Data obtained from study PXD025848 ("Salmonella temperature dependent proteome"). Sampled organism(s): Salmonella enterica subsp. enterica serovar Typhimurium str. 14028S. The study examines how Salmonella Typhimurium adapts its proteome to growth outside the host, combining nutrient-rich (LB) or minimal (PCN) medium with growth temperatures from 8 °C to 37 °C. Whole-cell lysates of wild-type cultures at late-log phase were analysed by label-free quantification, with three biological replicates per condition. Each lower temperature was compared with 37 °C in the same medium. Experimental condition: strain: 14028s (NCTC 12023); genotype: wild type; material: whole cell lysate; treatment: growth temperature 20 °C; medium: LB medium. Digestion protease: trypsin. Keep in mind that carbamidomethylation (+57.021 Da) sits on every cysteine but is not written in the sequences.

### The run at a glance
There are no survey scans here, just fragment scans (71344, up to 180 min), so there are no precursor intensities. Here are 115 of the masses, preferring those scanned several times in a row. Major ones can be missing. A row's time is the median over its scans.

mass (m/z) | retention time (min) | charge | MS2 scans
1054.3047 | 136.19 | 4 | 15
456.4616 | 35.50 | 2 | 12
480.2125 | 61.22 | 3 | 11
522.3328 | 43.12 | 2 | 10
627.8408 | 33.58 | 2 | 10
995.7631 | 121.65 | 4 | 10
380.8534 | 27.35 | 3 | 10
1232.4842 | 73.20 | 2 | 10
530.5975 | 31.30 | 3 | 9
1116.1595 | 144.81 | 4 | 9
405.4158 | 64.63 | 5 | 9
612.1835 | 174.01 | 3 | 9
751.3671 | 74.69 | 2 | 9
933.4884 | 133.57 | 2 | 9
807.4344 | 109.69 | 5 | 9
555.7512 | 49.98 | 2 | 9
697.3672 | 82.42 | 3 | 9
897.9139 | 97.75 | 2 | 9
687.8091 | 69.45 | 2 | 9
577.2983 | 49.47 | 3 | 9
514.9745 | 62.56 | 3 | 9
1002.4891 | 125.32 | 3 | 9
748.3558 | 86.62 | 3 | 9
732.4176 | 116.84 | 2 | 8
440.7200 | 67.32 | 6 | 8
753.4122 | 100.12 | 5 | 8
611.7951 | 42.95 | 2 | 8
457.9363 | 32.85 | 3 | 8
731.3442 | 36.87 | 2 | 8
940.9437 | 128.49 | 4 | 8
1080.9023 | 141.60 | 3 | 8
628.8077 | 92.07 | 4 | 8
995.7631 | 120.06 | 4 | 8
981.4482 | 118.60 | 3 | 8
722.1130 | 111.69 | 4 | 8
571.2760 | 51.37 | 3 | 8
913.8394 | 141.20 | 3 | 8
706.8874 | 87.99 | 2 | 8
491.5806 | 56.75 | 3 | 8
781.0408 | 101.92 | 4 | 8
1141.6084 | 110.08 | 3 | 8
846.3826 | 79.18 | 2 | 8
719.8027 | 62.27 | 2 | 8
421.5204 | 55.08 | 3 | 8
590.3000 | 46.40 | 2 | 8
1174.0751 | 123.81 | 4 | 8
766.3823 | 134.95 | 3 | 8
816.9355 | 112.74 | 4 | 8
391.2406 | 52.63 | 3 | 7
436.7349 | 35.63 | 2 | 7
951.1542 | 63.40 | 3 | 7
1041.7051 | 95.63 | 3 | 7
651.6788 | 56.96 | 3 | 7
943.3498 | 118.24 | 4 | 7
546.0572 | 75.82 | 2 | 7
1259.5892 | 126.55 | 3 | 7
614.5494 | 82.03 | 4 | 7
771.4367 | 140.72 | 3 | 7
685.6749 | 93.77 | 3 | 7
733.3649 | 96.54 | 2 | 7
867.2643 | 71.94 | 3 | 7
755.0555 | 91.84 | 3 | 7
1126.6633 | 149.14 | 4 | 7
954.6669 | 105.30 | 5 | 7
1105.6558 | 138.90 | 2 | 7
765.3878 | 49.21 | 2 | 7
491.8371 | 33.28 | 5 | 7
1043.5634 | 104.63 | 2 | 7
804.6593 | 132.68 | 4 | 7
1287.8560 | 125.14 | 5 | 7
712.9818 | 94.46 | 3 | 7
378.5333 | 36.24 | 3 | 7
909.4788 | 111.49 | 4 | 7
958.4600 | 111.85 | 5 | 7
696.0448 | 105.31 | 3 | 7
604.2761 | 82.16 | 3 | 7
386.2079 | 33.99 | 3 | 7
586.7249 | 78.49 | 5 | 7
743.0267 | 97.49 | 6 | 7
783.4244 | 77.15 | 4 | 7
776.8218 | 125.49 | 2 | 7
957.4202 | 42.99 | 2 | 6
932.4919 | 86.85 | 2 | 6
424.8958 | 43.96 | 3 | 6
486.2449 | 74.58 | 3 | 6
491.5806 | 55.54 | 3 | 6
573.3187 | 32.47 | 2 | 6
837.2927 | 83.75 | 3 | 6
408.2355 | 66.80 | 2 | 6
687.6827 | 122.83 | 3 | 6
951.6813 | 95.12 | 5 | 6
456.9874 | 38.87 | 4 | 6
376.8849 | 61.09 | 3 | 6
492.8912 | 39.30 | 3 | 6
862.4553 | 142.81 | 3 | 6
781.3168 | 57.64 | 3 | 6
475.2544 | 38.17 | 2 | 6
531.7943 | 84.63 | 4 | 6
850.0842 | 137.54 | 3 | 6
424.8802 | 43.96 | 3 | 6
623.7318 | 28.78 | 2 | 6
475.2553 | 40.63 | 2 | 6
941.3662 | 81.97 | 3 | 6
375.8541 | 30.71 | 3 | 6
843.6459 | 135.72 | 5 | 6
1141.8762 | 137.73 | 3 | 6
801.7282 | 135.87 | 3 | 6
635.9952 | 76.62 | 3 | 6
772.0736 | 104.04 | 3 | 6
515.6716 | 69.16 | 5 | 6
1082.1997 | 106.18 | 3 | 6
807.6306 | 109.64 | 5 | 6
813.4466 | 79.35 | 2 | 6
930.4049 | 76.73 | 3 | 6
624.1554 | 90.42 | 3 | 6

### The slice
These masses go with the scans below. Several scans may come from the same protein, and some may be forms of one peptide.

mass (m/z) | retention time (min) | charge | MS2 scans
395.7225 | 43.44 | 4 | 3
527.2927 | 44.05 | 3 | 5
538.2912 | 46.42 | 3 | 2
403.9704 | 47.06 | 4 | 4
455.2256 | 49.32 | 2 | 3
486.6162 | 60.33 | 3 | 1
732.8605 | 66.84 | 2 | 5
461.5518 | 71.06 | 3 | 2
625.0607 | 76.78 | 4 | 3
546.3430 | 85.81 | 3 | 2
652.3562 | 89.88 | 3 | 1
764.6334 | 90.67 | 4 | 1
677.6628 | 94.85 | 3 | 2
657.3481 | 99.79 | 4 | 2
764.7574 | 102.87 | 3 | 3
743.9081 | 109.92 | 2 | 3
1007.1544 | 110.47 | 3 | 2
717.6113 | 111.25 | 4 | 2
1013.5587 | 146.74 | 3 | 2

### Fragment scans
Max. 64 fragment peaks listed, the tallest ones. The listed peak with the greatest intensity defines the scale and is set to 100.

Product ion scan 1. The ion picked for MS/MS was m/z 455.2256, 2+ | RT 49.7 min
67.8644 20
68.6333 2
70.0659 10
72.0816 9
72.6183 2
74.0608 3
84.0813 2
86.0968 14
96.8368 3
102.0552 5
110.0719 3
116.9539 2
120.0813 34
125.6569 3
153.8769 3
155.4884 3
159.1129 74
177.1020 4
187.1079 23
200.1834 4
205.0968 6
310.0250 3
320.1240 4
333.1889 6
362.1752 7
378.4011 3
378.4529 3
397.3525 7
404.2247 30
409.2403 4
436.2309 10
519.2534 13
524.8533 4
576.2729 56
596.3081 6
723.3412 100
ID: SVFGDAASR
P(correct): 99%
Lower-ranked matches: none close
Assignments:
mz,ion
723.3412,y7
159.1129,a2
576.2729,y6
120.0813,F immonium
404.2247,y4
187.1079,b2
519.2534,y5
72.0816,V immonium
362.1752,y7^2
205.0968,int FG
333.1889,y3
320.1240,int FGD
177.1020,int FG-CO

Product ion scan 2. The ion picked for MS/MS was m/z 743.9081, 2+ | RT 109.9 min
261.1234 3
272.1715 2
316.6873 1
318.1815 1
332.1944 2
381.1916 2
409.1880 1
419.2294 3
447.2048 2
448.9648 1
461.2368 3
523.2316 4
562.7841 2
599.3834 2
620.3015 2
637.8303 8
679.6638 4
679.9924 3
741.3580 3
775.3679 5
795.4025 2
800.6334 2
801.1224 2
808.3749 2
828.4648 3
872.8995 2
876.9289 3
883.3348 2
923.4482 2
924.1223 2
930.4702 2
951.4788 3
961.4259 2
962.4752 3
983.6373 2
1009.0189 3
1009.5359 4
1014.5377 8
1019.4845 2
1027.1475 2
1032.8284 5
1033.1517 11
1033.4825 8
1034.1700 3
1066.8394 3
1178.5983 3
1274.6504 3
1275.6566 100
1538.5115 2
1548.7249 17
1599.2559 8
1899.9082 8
ID: VIPYWNDTILPR
P(correct): 90%
Lower-ranked matches: none close
Assignments:
mz,ion
1014.5377,y8
637.8303,y10^2
1274.6504,y10
828.4648,y7
599.3834,y5
272.1715,y2
Looks chimeric with: GFGFITPDDGSKDVFVHFSAIQNDGYKSLDEGQK/5 at m/z 744.56, with y3 332.1944, b4 409.1880, y4 461.2368, y17 1899.9082

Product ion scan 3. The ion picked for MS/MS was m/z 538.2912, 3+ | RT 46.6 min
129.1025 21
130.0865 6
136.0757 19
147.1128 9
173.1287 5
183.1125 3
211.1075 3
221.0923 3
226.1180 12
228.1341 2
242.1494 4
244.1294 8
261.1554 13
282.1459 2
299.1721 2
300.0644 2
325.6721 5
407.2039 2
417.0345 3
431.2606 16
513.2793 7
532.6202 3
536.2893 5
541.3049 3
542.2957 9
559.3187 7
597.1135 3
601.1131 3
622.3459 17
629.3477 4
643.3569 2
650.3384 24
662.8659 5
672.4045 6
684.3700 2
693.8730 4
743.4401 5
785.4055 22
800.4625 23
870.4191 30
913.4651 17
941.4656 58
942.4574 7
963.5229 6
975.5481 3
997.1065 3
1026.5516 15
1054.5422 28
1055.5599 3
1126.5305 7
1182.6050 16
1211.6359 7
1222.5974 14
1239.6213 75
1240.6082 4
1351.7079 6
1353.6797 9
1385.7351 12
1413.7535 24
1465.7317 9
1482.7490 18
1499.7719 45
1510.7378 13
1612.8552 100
ID: LNERHYGALQGLNK
P(correct): 99%
Lower-ranked matches: none close
Assignments:
mz,ion
1612.8552,parent
1239.6213,b11
941.4656,b8
1499.7719,y13
870.4191,b7
1054.5422,b9
650.3384,b5
800.4625,y8
129.1025,y1-H2O
136.0757,Y immonium
1482.7490,y13-NH3
913.4651,a8
622.3459,a5
1182.6050,b10
431.2606,y4
1026.5516,a9
1222.5974,b11-NH3
261.1554,y2
1385.7351,y12
542.2957,y5-NH3
147.1128,y1
244.1294,y2-NH3
1211.6359,a11
559.3187,y5
513.2793,b4
672.4045,y6
130.0865,y1-NH3
963.5229,y9
325.6721,b5^2
743.4401,y7
242.1494,int LQ
211.1075,b2-NH3
221.0923,int YG
532.6202,parent-NH3^3
299.1721,int LQG
407.2039,b6^2
228.1341,b2

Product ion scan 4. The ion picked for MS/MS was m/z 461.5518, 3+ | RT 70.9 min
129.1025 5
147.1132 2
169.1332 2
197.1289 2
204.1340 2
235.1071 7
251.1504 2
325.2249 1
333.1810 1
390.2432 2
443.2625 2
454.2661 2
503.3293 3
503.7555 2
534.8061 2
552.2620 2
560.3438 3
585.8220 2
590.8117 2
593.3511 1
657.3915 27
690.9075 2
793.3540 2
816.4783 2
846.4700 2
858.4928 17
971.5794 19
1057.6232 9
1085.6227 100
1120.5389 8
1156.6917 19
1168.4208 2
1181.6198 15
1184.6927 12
ID: DFNCDDIISRK
P(correct): 90%
Lower-ranked matches: none close
Assignments:
mz,ion
1120.5389,y9
235.1071,a2
129.1025,y1-H2O
503.3293,y4
846.4700,y7
552.2620,y9-NH3^2
390.2432,y3
503.7555,y8^2
147.1132,y1

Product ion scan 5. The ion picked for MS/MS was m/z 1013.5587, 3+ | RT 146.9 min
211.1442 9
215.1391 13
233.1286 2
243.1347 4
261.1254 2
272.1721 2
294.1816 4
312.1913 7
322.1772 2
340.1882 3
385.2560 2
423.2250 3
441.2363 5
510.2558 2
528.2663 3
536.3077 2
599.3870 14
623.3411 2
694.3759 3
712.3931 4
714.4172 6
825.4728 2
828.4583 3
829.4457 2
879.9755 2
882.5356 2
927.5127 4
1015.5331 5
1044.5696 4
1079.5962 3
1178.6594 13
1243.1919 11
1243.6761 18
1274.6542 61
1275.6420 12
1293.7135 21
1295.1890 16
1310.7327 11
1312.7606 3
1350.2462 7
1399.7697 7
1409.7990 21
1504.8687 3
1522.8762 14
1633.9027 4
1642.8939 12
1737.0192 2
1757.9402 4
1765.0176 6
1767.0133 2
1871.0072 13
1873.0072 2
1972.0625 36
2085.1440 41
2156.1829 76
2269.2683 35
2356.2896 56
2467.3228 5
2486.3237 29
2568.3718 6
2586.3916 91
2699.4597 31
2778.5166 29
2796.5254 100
Relative to scan 2, this peptide measures about 1551.85 Da heavier. The peaks in common include scan 2's y2, y5, y7 and y10.
ID: ELPLTESLALTIDRVIPYWNDTILPR
P(correct): 99%
Lower-ranked matches: none close
Assignments:
mz,ion
2796.5254,y24
2586.3916,y22
2156.1829,y18
1274.6542,y10
2356.2896,y20
2085.1440,y17
1972.0625,y16
2269.2683,y19
2699.4597,y23
2778.5166,y24-H2O
1293.7135,y22^2
599.3870,y5
1178.6594,y20^2
215.1391,a2
1871.0072,y15
1642.8939,y13
1243.1919,y21^2
211.1442,int LP
1350.2462,y23^2
312.1913,a3
714.4172,y6
1765.0176,b16
2568.3718,y22-H2O
2467.3228,y21-H2O
441.2363,int PLTE
243.1347,b2
927.5127,y15-NH3^2
1757.9402,y14
1633.9027,b15-H2O
528.2663,int PLTES
694.3759,y11^2
340.1882,b3
828.4583,y7
536.3077,b5-H2O
1737.0192,a16
272.1721,y2
261.1254,int PY
322.1772,b3-H2O
385.2560,y3
233.1286,int PY-CO

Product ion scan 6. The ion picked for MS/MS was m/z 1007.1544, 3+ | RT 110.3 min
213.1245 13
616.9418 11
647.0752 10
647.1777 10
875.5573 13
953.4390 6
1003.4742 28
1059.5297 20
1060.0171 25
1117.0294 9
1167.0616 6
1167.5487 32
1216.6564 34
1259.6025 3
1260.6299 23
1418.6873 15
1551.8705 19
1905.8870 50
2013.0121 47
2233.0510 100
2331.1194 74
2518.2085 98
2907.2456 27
ID: LASTEWVDIVNEDNEVIAQSSREQMR
P(correct): 60%
Lower-ranked matches: something else (confidence 40%)
Assignments:
mz,ion
2233.0510,y19
2518.2085,y21
1905.8870,y16
1003.4742,y8-H2O
1117.0294,y19^2
953.4390,y16^2
1259.6025,y21^2

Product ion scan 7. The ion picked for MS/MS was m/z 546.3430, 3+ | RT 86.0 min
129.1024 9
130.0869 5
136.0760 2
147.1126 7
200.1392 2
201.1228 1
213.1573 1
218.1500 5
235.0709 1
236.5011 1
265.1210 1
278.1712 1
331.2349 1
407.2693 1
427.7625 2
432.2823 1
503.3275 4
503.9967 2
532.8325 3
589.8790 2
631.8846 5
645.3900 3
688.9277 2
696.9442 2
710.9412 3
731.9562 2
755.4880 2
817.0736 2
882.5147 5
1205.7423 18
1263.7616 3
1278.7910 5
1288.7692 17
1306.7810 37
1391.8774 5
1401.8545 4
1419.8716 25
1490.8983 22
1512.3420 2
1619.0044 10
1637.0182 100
ID: ELRRVVEPLITLAK
P(correct): 90%
Lower-ranked matches: none close
Assignments:
mz,ion
1637.0182,parent
1306.7810,b11
1419.8716,b12
1490.8983,b13
1205.7423,b10
1288.7692,b11-H2O
129.1024,y1-H2O
147.1126,y1
882.5147,b7
218.1500,y2
1278.7910,a11
1391.8774,a12
130.0869,y1-NH3
503.3275,y13^3
1401.8545,b12-H2O
645.3900,b11-NH3^2
532.8325,y10-H2O^2
200.1392,y2-H2O
432.2823,y4
331.2349,y3
278.1712,b4^2
201.1228,y2-NH3

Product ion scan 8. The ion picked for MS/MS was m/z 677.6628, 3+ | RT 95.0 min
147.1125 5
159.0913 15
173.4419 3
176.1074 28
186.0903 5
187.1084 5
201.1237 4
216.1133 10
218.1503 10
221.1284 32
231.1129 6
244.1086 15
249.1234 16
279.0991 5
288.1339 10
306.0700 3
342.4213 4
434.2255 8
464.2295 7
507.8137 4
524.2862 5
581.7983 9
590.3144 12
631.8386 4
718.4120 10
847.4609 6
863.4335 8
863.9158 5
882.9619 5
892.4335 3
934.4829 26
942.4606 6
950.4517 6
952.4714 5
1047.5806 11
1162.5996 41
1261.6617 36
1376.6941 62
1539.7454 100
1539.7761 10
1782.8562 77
ID: FTGWYDVDLSEKGVSEAK
P(correct): 99%
Lower-ranked matches: none close
Assignments:
mz,ion
1539.7454,y14
1782.8562,y16
1376.6941,y13
1162.5996,y11
1261.6617,y12
221.1284,a2
934.4829,y9
249.1234,b2
159.0913,W immonium
244.1086,int GW
590.3144,y6
1047.5806,y10
288.1339,b3-H2O
216.1133,int GW-CO
218.1503,y2
718.4120,y7
581.7983,y11^2
434.2255,y4
863.4335,y15^2
942.4606,y17^2
231.1129,b2-H2O
847.4609,y8
524.2862,y10^2
147.1125,y1
279.0991,int YD
187.1084,int VS
201.1237,y2-NH3

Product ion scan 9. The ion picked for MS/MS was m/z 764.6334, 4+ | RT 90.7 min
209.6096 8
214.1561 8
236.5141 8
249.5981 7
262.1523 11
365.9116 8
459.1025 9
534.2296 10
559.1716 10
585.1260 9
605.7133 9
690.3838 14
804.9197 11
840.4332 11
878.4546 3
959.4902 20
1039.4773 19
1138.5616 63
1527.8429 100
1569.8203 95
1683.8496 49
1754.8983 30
ID: ALLMHGTEGEVYANPQRCPQISLIDSR
P(correct): 90%
Lower-ranked matches: none close
Assignments:
mz,ion
1569.8203,y13
1138.5616,b11
1683.8496,y14
1754.8983,y15
959.4902,y16^2
1039.4773,b10
690.3838,y6
262.1523,y2

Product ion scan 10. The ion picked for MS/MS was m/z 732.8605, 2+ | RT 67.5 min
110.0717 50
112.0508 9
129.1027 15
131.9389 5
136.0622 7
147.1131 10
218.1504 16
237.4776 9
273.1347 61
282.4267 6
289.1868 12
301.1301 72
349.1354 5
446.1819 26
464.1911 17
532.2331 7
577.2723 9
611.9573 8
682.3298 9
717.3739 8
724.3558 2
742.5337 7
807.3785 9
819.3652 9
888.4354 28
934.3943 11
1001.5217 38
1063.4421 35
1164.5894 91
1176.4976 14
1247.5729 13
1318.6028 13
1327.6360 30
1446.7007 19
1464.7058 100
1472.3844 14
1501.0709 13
ID: HYYLGNADEIAAK
P(correct): 99%
Lower-ranked matches: none close
Assignments:
mz,ion
1464.7058,parent
1164.5894,y11
301.1301,b2
273.1347,a2
110.0717,H immonium
1001.5217,y10
1063.4421,b9
1327.6360,y12
888.4354,y9
446.1819,b3-H2O
464.1911,b3
218.1504,y2
129.1027,y1-H2O
1318.6028,b12
1247.5729,b11
289.1868,y3
934.3943,b8
147.1131,y1
819.3652,b7
577.2723,b4
717.3739,y7
532.2331,b9^2
724.3558,parent-NH3^2

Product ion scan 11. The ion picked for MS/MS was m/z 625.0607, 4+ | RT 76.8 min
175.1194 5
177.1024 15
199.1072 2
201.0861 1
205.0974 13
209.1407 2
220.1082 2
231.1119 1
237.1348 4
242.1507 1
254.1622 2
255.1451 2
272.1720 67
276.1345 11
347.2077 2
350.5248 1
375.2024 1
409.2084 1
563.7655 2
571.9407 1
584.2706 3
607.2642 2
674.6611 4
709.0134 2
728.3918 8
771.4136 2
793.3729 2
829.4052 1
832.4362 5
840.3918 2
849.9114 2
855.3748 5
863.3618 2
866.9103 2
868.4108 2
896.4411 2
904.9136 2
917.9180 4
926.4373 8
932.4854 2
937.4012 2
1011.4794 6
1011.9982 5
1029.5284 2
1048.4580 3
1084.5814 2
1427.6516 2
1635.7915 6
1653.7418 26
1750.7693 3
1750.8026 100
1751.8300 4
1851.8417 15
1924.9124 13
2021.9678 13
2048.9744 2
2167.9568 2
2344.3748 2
ID: GFAVTPPELTKDDERYPGHDPR
P(correct): 90%
Lower-ranked matches: none close
Assignments:
mz,ion
272.1720,y2
177.1024,a2
205.0974,b2
1924.9124,y16
2021.9678,y17
276.1345,b3
1011.4794,y17^2
175.1194,y1
674.6611,y17^3
255.1451,y2-NH3
793.3729,y13^2
254.1622,y2-H2O
347.2077,a4
849.9114,y14^2
375.2024,b4

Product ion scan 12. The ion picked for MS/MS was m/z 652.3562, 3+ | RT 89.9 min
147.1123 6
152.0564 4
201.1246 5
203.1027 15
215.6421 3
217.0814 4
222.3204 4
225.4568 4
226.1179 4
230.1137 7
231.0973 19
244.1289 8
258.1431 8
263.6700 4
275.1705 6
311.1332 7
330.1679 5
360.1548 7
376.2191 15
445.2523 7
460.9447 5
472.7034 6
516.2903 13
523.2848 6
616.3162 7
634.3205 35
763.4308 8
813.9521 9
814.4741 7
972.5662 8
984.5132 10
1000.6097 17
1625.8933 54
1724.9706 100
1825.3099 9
ID: TEVTALRVTPEEIAAAGAR
P(correct): 90%
Lower-ranked matches: none close
Assignments:
mz,ion
1724.9706,y17
1625.8933,y16
231.0973,b2
203.1027,a2
516.2903,y6
984.5132,y10
445.2523,y5
330.1679,b3
201.1246,int VT

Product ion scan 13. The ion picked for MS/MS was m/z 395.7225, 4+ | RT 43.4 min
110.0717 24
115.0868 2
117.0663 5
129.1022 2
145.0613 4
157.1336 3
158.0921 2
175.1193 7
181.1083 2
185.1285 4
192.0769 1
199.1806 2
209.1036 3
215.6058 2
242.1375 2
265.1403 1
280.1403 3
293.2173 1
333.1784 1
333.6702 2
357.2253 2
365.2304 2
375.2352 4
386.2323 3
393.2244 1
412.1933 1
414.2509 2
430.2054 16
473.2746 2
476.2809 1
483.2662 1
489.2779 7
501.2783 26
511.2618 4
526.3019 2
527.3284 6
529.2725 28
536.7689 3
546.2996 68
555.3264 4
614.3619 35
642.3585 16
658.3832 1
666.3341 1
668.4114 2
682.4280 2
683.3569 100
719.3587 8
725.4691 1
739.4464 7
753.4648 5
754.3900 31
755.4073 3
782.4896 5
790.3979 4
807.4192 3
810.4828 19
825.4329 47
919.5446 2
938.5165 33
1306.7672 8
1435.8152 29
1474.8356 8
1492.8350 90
ID: SGERVIIAAHGNSLR
P(correct): 99%
Lower-ranked matches: none close
Assignments:
mz,ion
683.3569,y6
1492.8350,y14
546.2996,y5
825.4329,y8
614.3619,a6
938.5165,y9
754.3900,y7
1435.8152,y13
529.2725,b5
501.2783,a5
110.0717,H immonium
430.2054,b4
642.3585,b6
1306.7672,y12
1474.8356,y14-H2O
175.1193,y1
489.2779,y4
117.0663,a2
185.1285,int IA
145.0613,b2
511.2618,b5-H2O
375.2352,y3
209.1036,int AH
807.4192,y8-H2O
280.1403,int AAH
157.1336,int IA-CO
158.0921,y1-NH3
333.6702,y6-NH3^2
181.1083,int AH-CO
215.6058,b4^2
526.3019,y10^2
357.2253,y3-H2O
393.2244,int IAAH
265.1403,b5^2
333.1784,y6-H2O^2
412.1933,b4-H2O
666.3341,y6-NH3

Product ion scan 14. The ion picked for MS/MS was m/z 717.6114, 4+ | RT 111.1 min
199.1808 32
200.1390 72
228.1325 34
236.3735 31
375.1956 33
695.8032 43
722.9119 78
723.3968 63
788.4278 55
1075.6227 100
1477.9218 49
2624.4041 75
ID: NIVDGNHQMEPGMPESFNVLLKEIR
P(correct): 60%
Lower-ranked matches: something else (confidence 40%)
Assignments:
mz,ion
722.9119,y12^2
200.1390,a2
788.4278,y13^2
228.1325,b2

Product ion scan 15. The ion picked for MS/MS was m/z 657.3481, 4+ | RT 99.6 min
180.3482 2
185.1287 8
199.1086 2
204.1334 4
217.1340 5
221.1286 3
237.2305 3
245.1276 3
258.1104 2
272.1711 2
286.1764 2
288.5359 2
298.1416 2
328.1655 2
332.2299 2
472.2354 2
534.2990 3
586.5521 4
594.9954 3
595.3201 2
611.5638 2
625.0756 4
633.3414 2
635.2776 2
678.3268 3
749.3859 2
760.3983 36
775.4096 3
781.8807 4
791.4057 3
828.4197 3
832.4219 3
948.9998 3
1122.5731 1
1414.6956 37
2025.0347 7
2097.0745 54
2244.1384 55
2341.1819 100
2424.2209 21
ID: LATPFAEDAALRLSSVSHPEYVPR
P(correct): 90%
Lower-ranked matches: none close
Assignments:
mz,ion
2341.1819,y21
2244.1384,y20
2097.0745,y19
760.3983,y6
2424.2209,y22-H2O
185.1287,b2
217.1340,int PF-CO
534.2990,y4
245.1276,int PF
948.9998,y17^2
199.1086,int TP
286.1764,b3
272.1711,y2
258.1104,int DAA
1122.5731,y20^2

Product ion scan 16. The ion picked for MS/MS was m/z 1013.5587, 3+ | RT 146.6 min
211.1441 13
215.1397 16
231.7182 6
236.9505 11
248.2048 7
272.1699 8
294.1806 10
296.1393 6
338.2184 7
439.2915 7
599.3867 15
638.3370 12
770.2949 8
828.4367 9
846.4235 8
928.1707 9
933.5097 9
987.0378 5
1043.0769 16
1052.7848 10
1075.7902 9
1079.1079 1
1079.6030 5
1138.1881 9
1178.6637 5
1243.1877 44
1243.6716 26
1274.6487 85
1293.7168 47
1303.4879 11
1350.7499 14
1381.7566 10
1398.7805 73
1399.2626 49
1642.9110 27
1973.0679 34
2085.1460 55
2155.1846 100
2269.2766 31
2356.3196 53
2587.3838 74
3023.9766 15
Same precursor as scan 5 and at about the same time. Recurring here: that scan's y10, y13, y17, y19, y20, y20^2, y21^2 and y22^2.
ID: ELPLTESLALTIDRVIPYWNDTILPR
P(correct): 90%
Lower-ranked matches: none close
Assignments:
mz,ion
1274.6487,y10
1398.7805,y24^2
2085.1460,y17
2356.3196,y20
1293.7168,y22^2
1243.1877,y21^2
2269.2766,y19
1642.9110,y13
215.1397,a2
1043.0769,y17^2
599.3867,y5
211.1441,int LP
272.1699,y2
1178.6637,y20^2

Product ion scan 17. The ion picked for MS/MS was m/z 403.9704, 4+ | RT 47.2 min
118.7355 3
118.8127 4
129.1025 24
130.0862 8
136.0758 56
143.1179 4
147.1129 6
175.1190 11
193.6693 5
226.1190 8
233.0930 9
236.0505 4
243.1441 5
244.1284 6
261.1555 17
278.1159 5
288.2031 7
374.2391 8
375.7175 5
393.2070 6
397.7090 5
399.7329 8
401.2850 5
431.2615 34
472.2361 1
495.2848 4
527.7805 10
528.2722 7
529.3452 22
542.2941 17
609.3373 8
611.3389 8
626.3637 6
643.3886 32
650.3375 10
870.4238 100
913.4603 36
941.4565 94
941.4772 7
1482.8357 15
The same neutral mass as scan 3, at another charge. Recurring here: that scan's b5, b7, b8, y1, y2 and y4.
ID: LNERHYGALQGLNK
P(correct): 99%
Lower-ranked matches: none close
Assignments:
mz,ion
870.4238,b7
941.4565,b8
136.0758,Y immonium
913.4603,a8
431.2615,y4
129.1025,y1-H2O
542.2941,y5-NH3
261.1555,y2
650.3375,b5
527.7805,b9^2
130.0862,y1-NH3
374.2391,y3
147.1129,y1
244.1284,y2-NH3
243.1441,y2-H2O

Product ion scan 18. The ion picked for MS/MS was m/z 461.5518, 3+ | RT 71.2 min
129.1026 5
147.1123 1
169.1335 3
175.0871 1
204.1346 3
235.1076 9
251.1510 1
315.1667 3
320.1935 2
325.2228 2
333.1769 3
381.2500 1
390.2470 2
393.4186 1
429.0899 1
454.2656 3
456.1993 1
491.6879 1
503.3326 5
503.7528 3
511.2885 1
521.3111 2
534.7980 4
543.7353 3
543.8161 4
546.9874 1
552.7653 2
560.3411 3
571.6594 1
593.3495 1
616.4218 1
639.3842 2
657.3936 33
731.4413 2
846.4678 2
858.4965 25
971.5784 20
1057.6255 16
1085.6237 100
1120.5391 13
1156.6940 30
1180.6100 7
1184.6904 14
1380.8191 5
Same precursor as scan 4 and at about the same time. Recurring here: scan 4's y1, y3, y4, y7, y8^2 and y9.
ID: DFNCDDIISRK
P(correct): 90%
Lower-ranked matches: none close
Assignments:
mz,ion
1120.5391,y9
235.1076,a2
129.1026,y1-H2O
503.3326,y4
503.7528,y8^2
390.2470,y3
846.4678,y7
731.4413,y6
616.4218,y5
147.1123,y1

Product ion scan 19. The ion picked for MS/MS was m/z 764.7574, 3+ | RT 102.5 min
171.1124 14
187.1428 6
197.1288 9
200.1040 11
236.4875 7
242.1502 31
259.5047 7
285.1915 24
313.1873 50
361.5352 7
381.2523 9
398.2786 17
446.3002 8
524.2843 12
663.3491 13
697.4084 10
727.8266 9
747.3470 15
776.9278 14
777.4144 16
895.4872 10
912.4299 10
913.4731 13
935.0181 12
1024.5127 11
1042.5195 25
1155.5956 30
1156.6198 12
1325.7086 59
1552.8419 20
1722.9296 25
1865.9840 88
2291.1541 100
ID: IGAAIGSGIGGLGLIEENHSSLVK
P(correct): 90%
Lower-ranked matches: none close
Assignments:
mz,ion
1325.7086,y12
313.1873,b4
242.1502,b3
1155.5956,y10
1042.5195,y9
1722.9296,y17
285.1915,a4
1552.8419,y15
171.1124,b2
776.9278,y15^2
663.3491,y12^2
913.4731,y8
200.1040,int GAA
1024.5127,y9-H2O
446.3002,y4

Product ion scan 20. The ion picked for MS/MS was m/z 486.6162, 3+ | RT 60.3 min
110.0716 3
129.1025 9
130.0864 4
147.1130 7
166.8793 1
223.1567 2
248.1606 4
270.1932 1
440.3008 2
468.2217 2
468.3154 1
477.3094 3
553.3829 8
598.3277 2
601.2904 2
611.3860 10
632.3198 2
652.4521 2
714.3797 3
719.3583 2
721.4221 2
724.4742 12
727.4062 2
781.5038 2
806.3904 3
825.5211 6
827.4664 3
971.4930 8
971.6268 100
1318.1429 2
ID: IRAVLVSSGVEAEK
P(correct): 99%
Lower-ranked matches: none close
Assignments:
mz,ion
129.1025,y1-H2O
553.3829,b5
147.1130,y1
130.0864,y1-NH3
806.3904,y8
632.3198,y6
652.4521,b6
440.3008,b4
719.3583,y7
270.1932,b2

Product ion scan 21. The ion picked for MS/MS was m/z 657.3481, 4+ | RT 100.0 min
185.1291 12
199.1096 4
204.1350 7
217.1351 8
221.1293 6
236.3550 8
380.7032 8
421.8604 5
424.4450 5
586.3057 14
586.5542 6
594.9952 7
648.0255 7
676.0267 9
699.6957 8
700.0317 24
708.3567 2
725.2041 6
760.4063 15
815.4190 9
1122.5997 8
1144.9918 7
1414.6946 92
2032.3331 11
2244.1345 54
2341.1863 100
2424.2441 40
Same precursor as scan 15 and at about the same time. Shared peaks include scan 15's b2, y6, y20 and y21.
ID: LATPFAEDAALRLSSVSHPEYVPR
P(correct): 90%
Lower-ranked matches: none close
Assignments:
mz,ion
2341.1863,y21
2244.1345,y20
2424.2441,y22-H2O
760.4063,y6
185.1291,b2
676.0267,y18^3
699.6957,y19^3
380.7032,y6^2
199.1096,int TP

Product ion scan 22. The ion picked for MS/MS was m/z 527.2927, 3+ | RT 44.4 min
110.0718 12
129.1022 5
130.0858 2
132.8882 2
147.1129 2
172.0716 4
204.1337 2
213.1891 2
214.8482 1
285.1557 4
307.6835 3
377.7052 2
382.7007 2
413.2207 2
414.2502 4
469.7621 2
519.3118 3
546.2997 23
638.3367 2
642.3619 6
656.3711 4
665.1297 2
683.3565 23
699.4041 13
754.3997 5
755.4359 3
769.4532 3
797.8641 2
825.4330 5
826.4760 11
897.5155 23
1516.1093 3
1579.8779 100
Same neutral mass as scan 13, at another charge. The peaks in common include scan 13's b6, y5, y6, y7 and y8.
ID: SGERVIIAAHGNSLR
P(correct): 90%
Lower-ranked matches: none close
Assignments:
mz,ion
683.3565,y6
546.2997,y5
897.5155,b9
110.0718,H immonium
826.4760,b8
642.3619,b6
754.3997,y7
825.4330,y8
172.0716,int GN
755.4359,b7
413.2207,y8^2
377.7052,y7^2
638.3367,b13-NH3^2
469.7621,y9^2

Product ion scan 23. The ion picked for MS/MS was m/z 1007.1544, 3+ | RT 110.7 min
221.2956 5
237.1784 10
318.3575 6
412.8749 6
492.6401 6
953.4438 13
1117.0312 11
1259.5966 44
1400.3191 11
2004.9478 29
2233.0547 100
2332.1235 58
ID: LASTEWVDIVNEDNEVIAQSSREQMR
P(correct): 60%
Lower-ranked matches: something else (confidence 40%)
Assignments:
mz,ion
2233.0547,y19
2332.1235,y20
1259.5966,y21^2
2004.9478,y17
953.4438,y16^2
1117.0312,y19^2

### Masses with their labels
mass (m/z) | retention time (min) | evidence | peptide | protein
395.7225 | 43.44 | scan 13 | SGERVIIAAHGNSLR | gpmA
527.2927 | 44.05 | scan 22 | SGERVIIAAHGNSLR | gpmA
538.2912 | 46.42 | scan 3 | LNERHYGALQGLNK | gpmA
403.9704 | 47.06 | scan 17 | LNERHYGALQGLNK | gpmA
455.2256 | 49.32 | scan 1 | SVFGDAASR | fabF
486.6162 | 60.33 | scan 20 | IRAVLVSSGVEAEK | rpoB
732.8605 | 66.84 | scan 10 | HYYLGNADEIAAK | gpmA
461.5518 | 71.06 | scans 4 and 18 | DFNCDDIISRK | fabF
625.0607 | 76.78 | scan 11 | GFAVTPPELTKDDERYPGHDPR | gpmA
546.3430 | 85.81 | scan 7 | ELRRVVEPLITLAK | rplQ
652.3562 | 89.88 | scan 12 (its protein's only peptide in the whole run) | TEVTALRVTPEEIAAAGAR | hisD (rests on one peptide)
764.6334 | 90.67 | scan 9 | ALLMHGTEGEVYANPQRCPQISLIDSR | ybiB
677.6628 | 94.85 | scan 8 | FTGWYDVDLSEKGVSEAK | gpmA
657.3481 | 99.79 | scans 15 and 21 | LATPFAEDAALRLSSVSHPEYVPR | ybiB
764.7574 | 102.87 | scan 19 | IGAAIGSGIGGLGLIEENHSSLVK | fabF
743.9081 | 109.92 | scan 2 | VIPYWNDTILPR | gpmA
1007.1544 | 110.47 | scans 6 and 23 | LASTEWVDIVNEDNEVIAQSSREQMR (uncertain) | yfcD, if the peptide is right
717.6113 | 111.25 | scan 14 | NIVDGNHQMEPGMPESFNVLLKEIR (uncertain) | rpoB, if the peptide is right
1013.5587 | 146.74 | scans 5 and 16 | ELPLTESLALTIDRVIPYWNDTILPR | gpmA

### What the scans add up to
- Scans 1, 4, 18 and 19: 3 peptides of 3-oxoacyl-[acyl-carrier-protein] synthase 2 (fabF, A0A0F6B033). These scans cover residues 56-66, 101-124 and 321-329 of its 413 residues.
- Scans 2, 3, 5, 8, 10, 11, 13, 16, 17 and 22: 7 peptides of 2,3-bisphosphoglycerate-dependent phosphoglycerate mutase (gpmA, Q8ZQS2). These scans cover residues 22-39, 87-100, 118-139, 147-172, 175-189 and 227-239 of its 250 residues.
- Scans 9, 15 and 21: 2 peptides of Glycosyl transferase family 3 N-terminal domain-containing protein (ybiB, A0A0F6AYX7). These scans cover residues 187-210 and 222-248 of its 324 residues.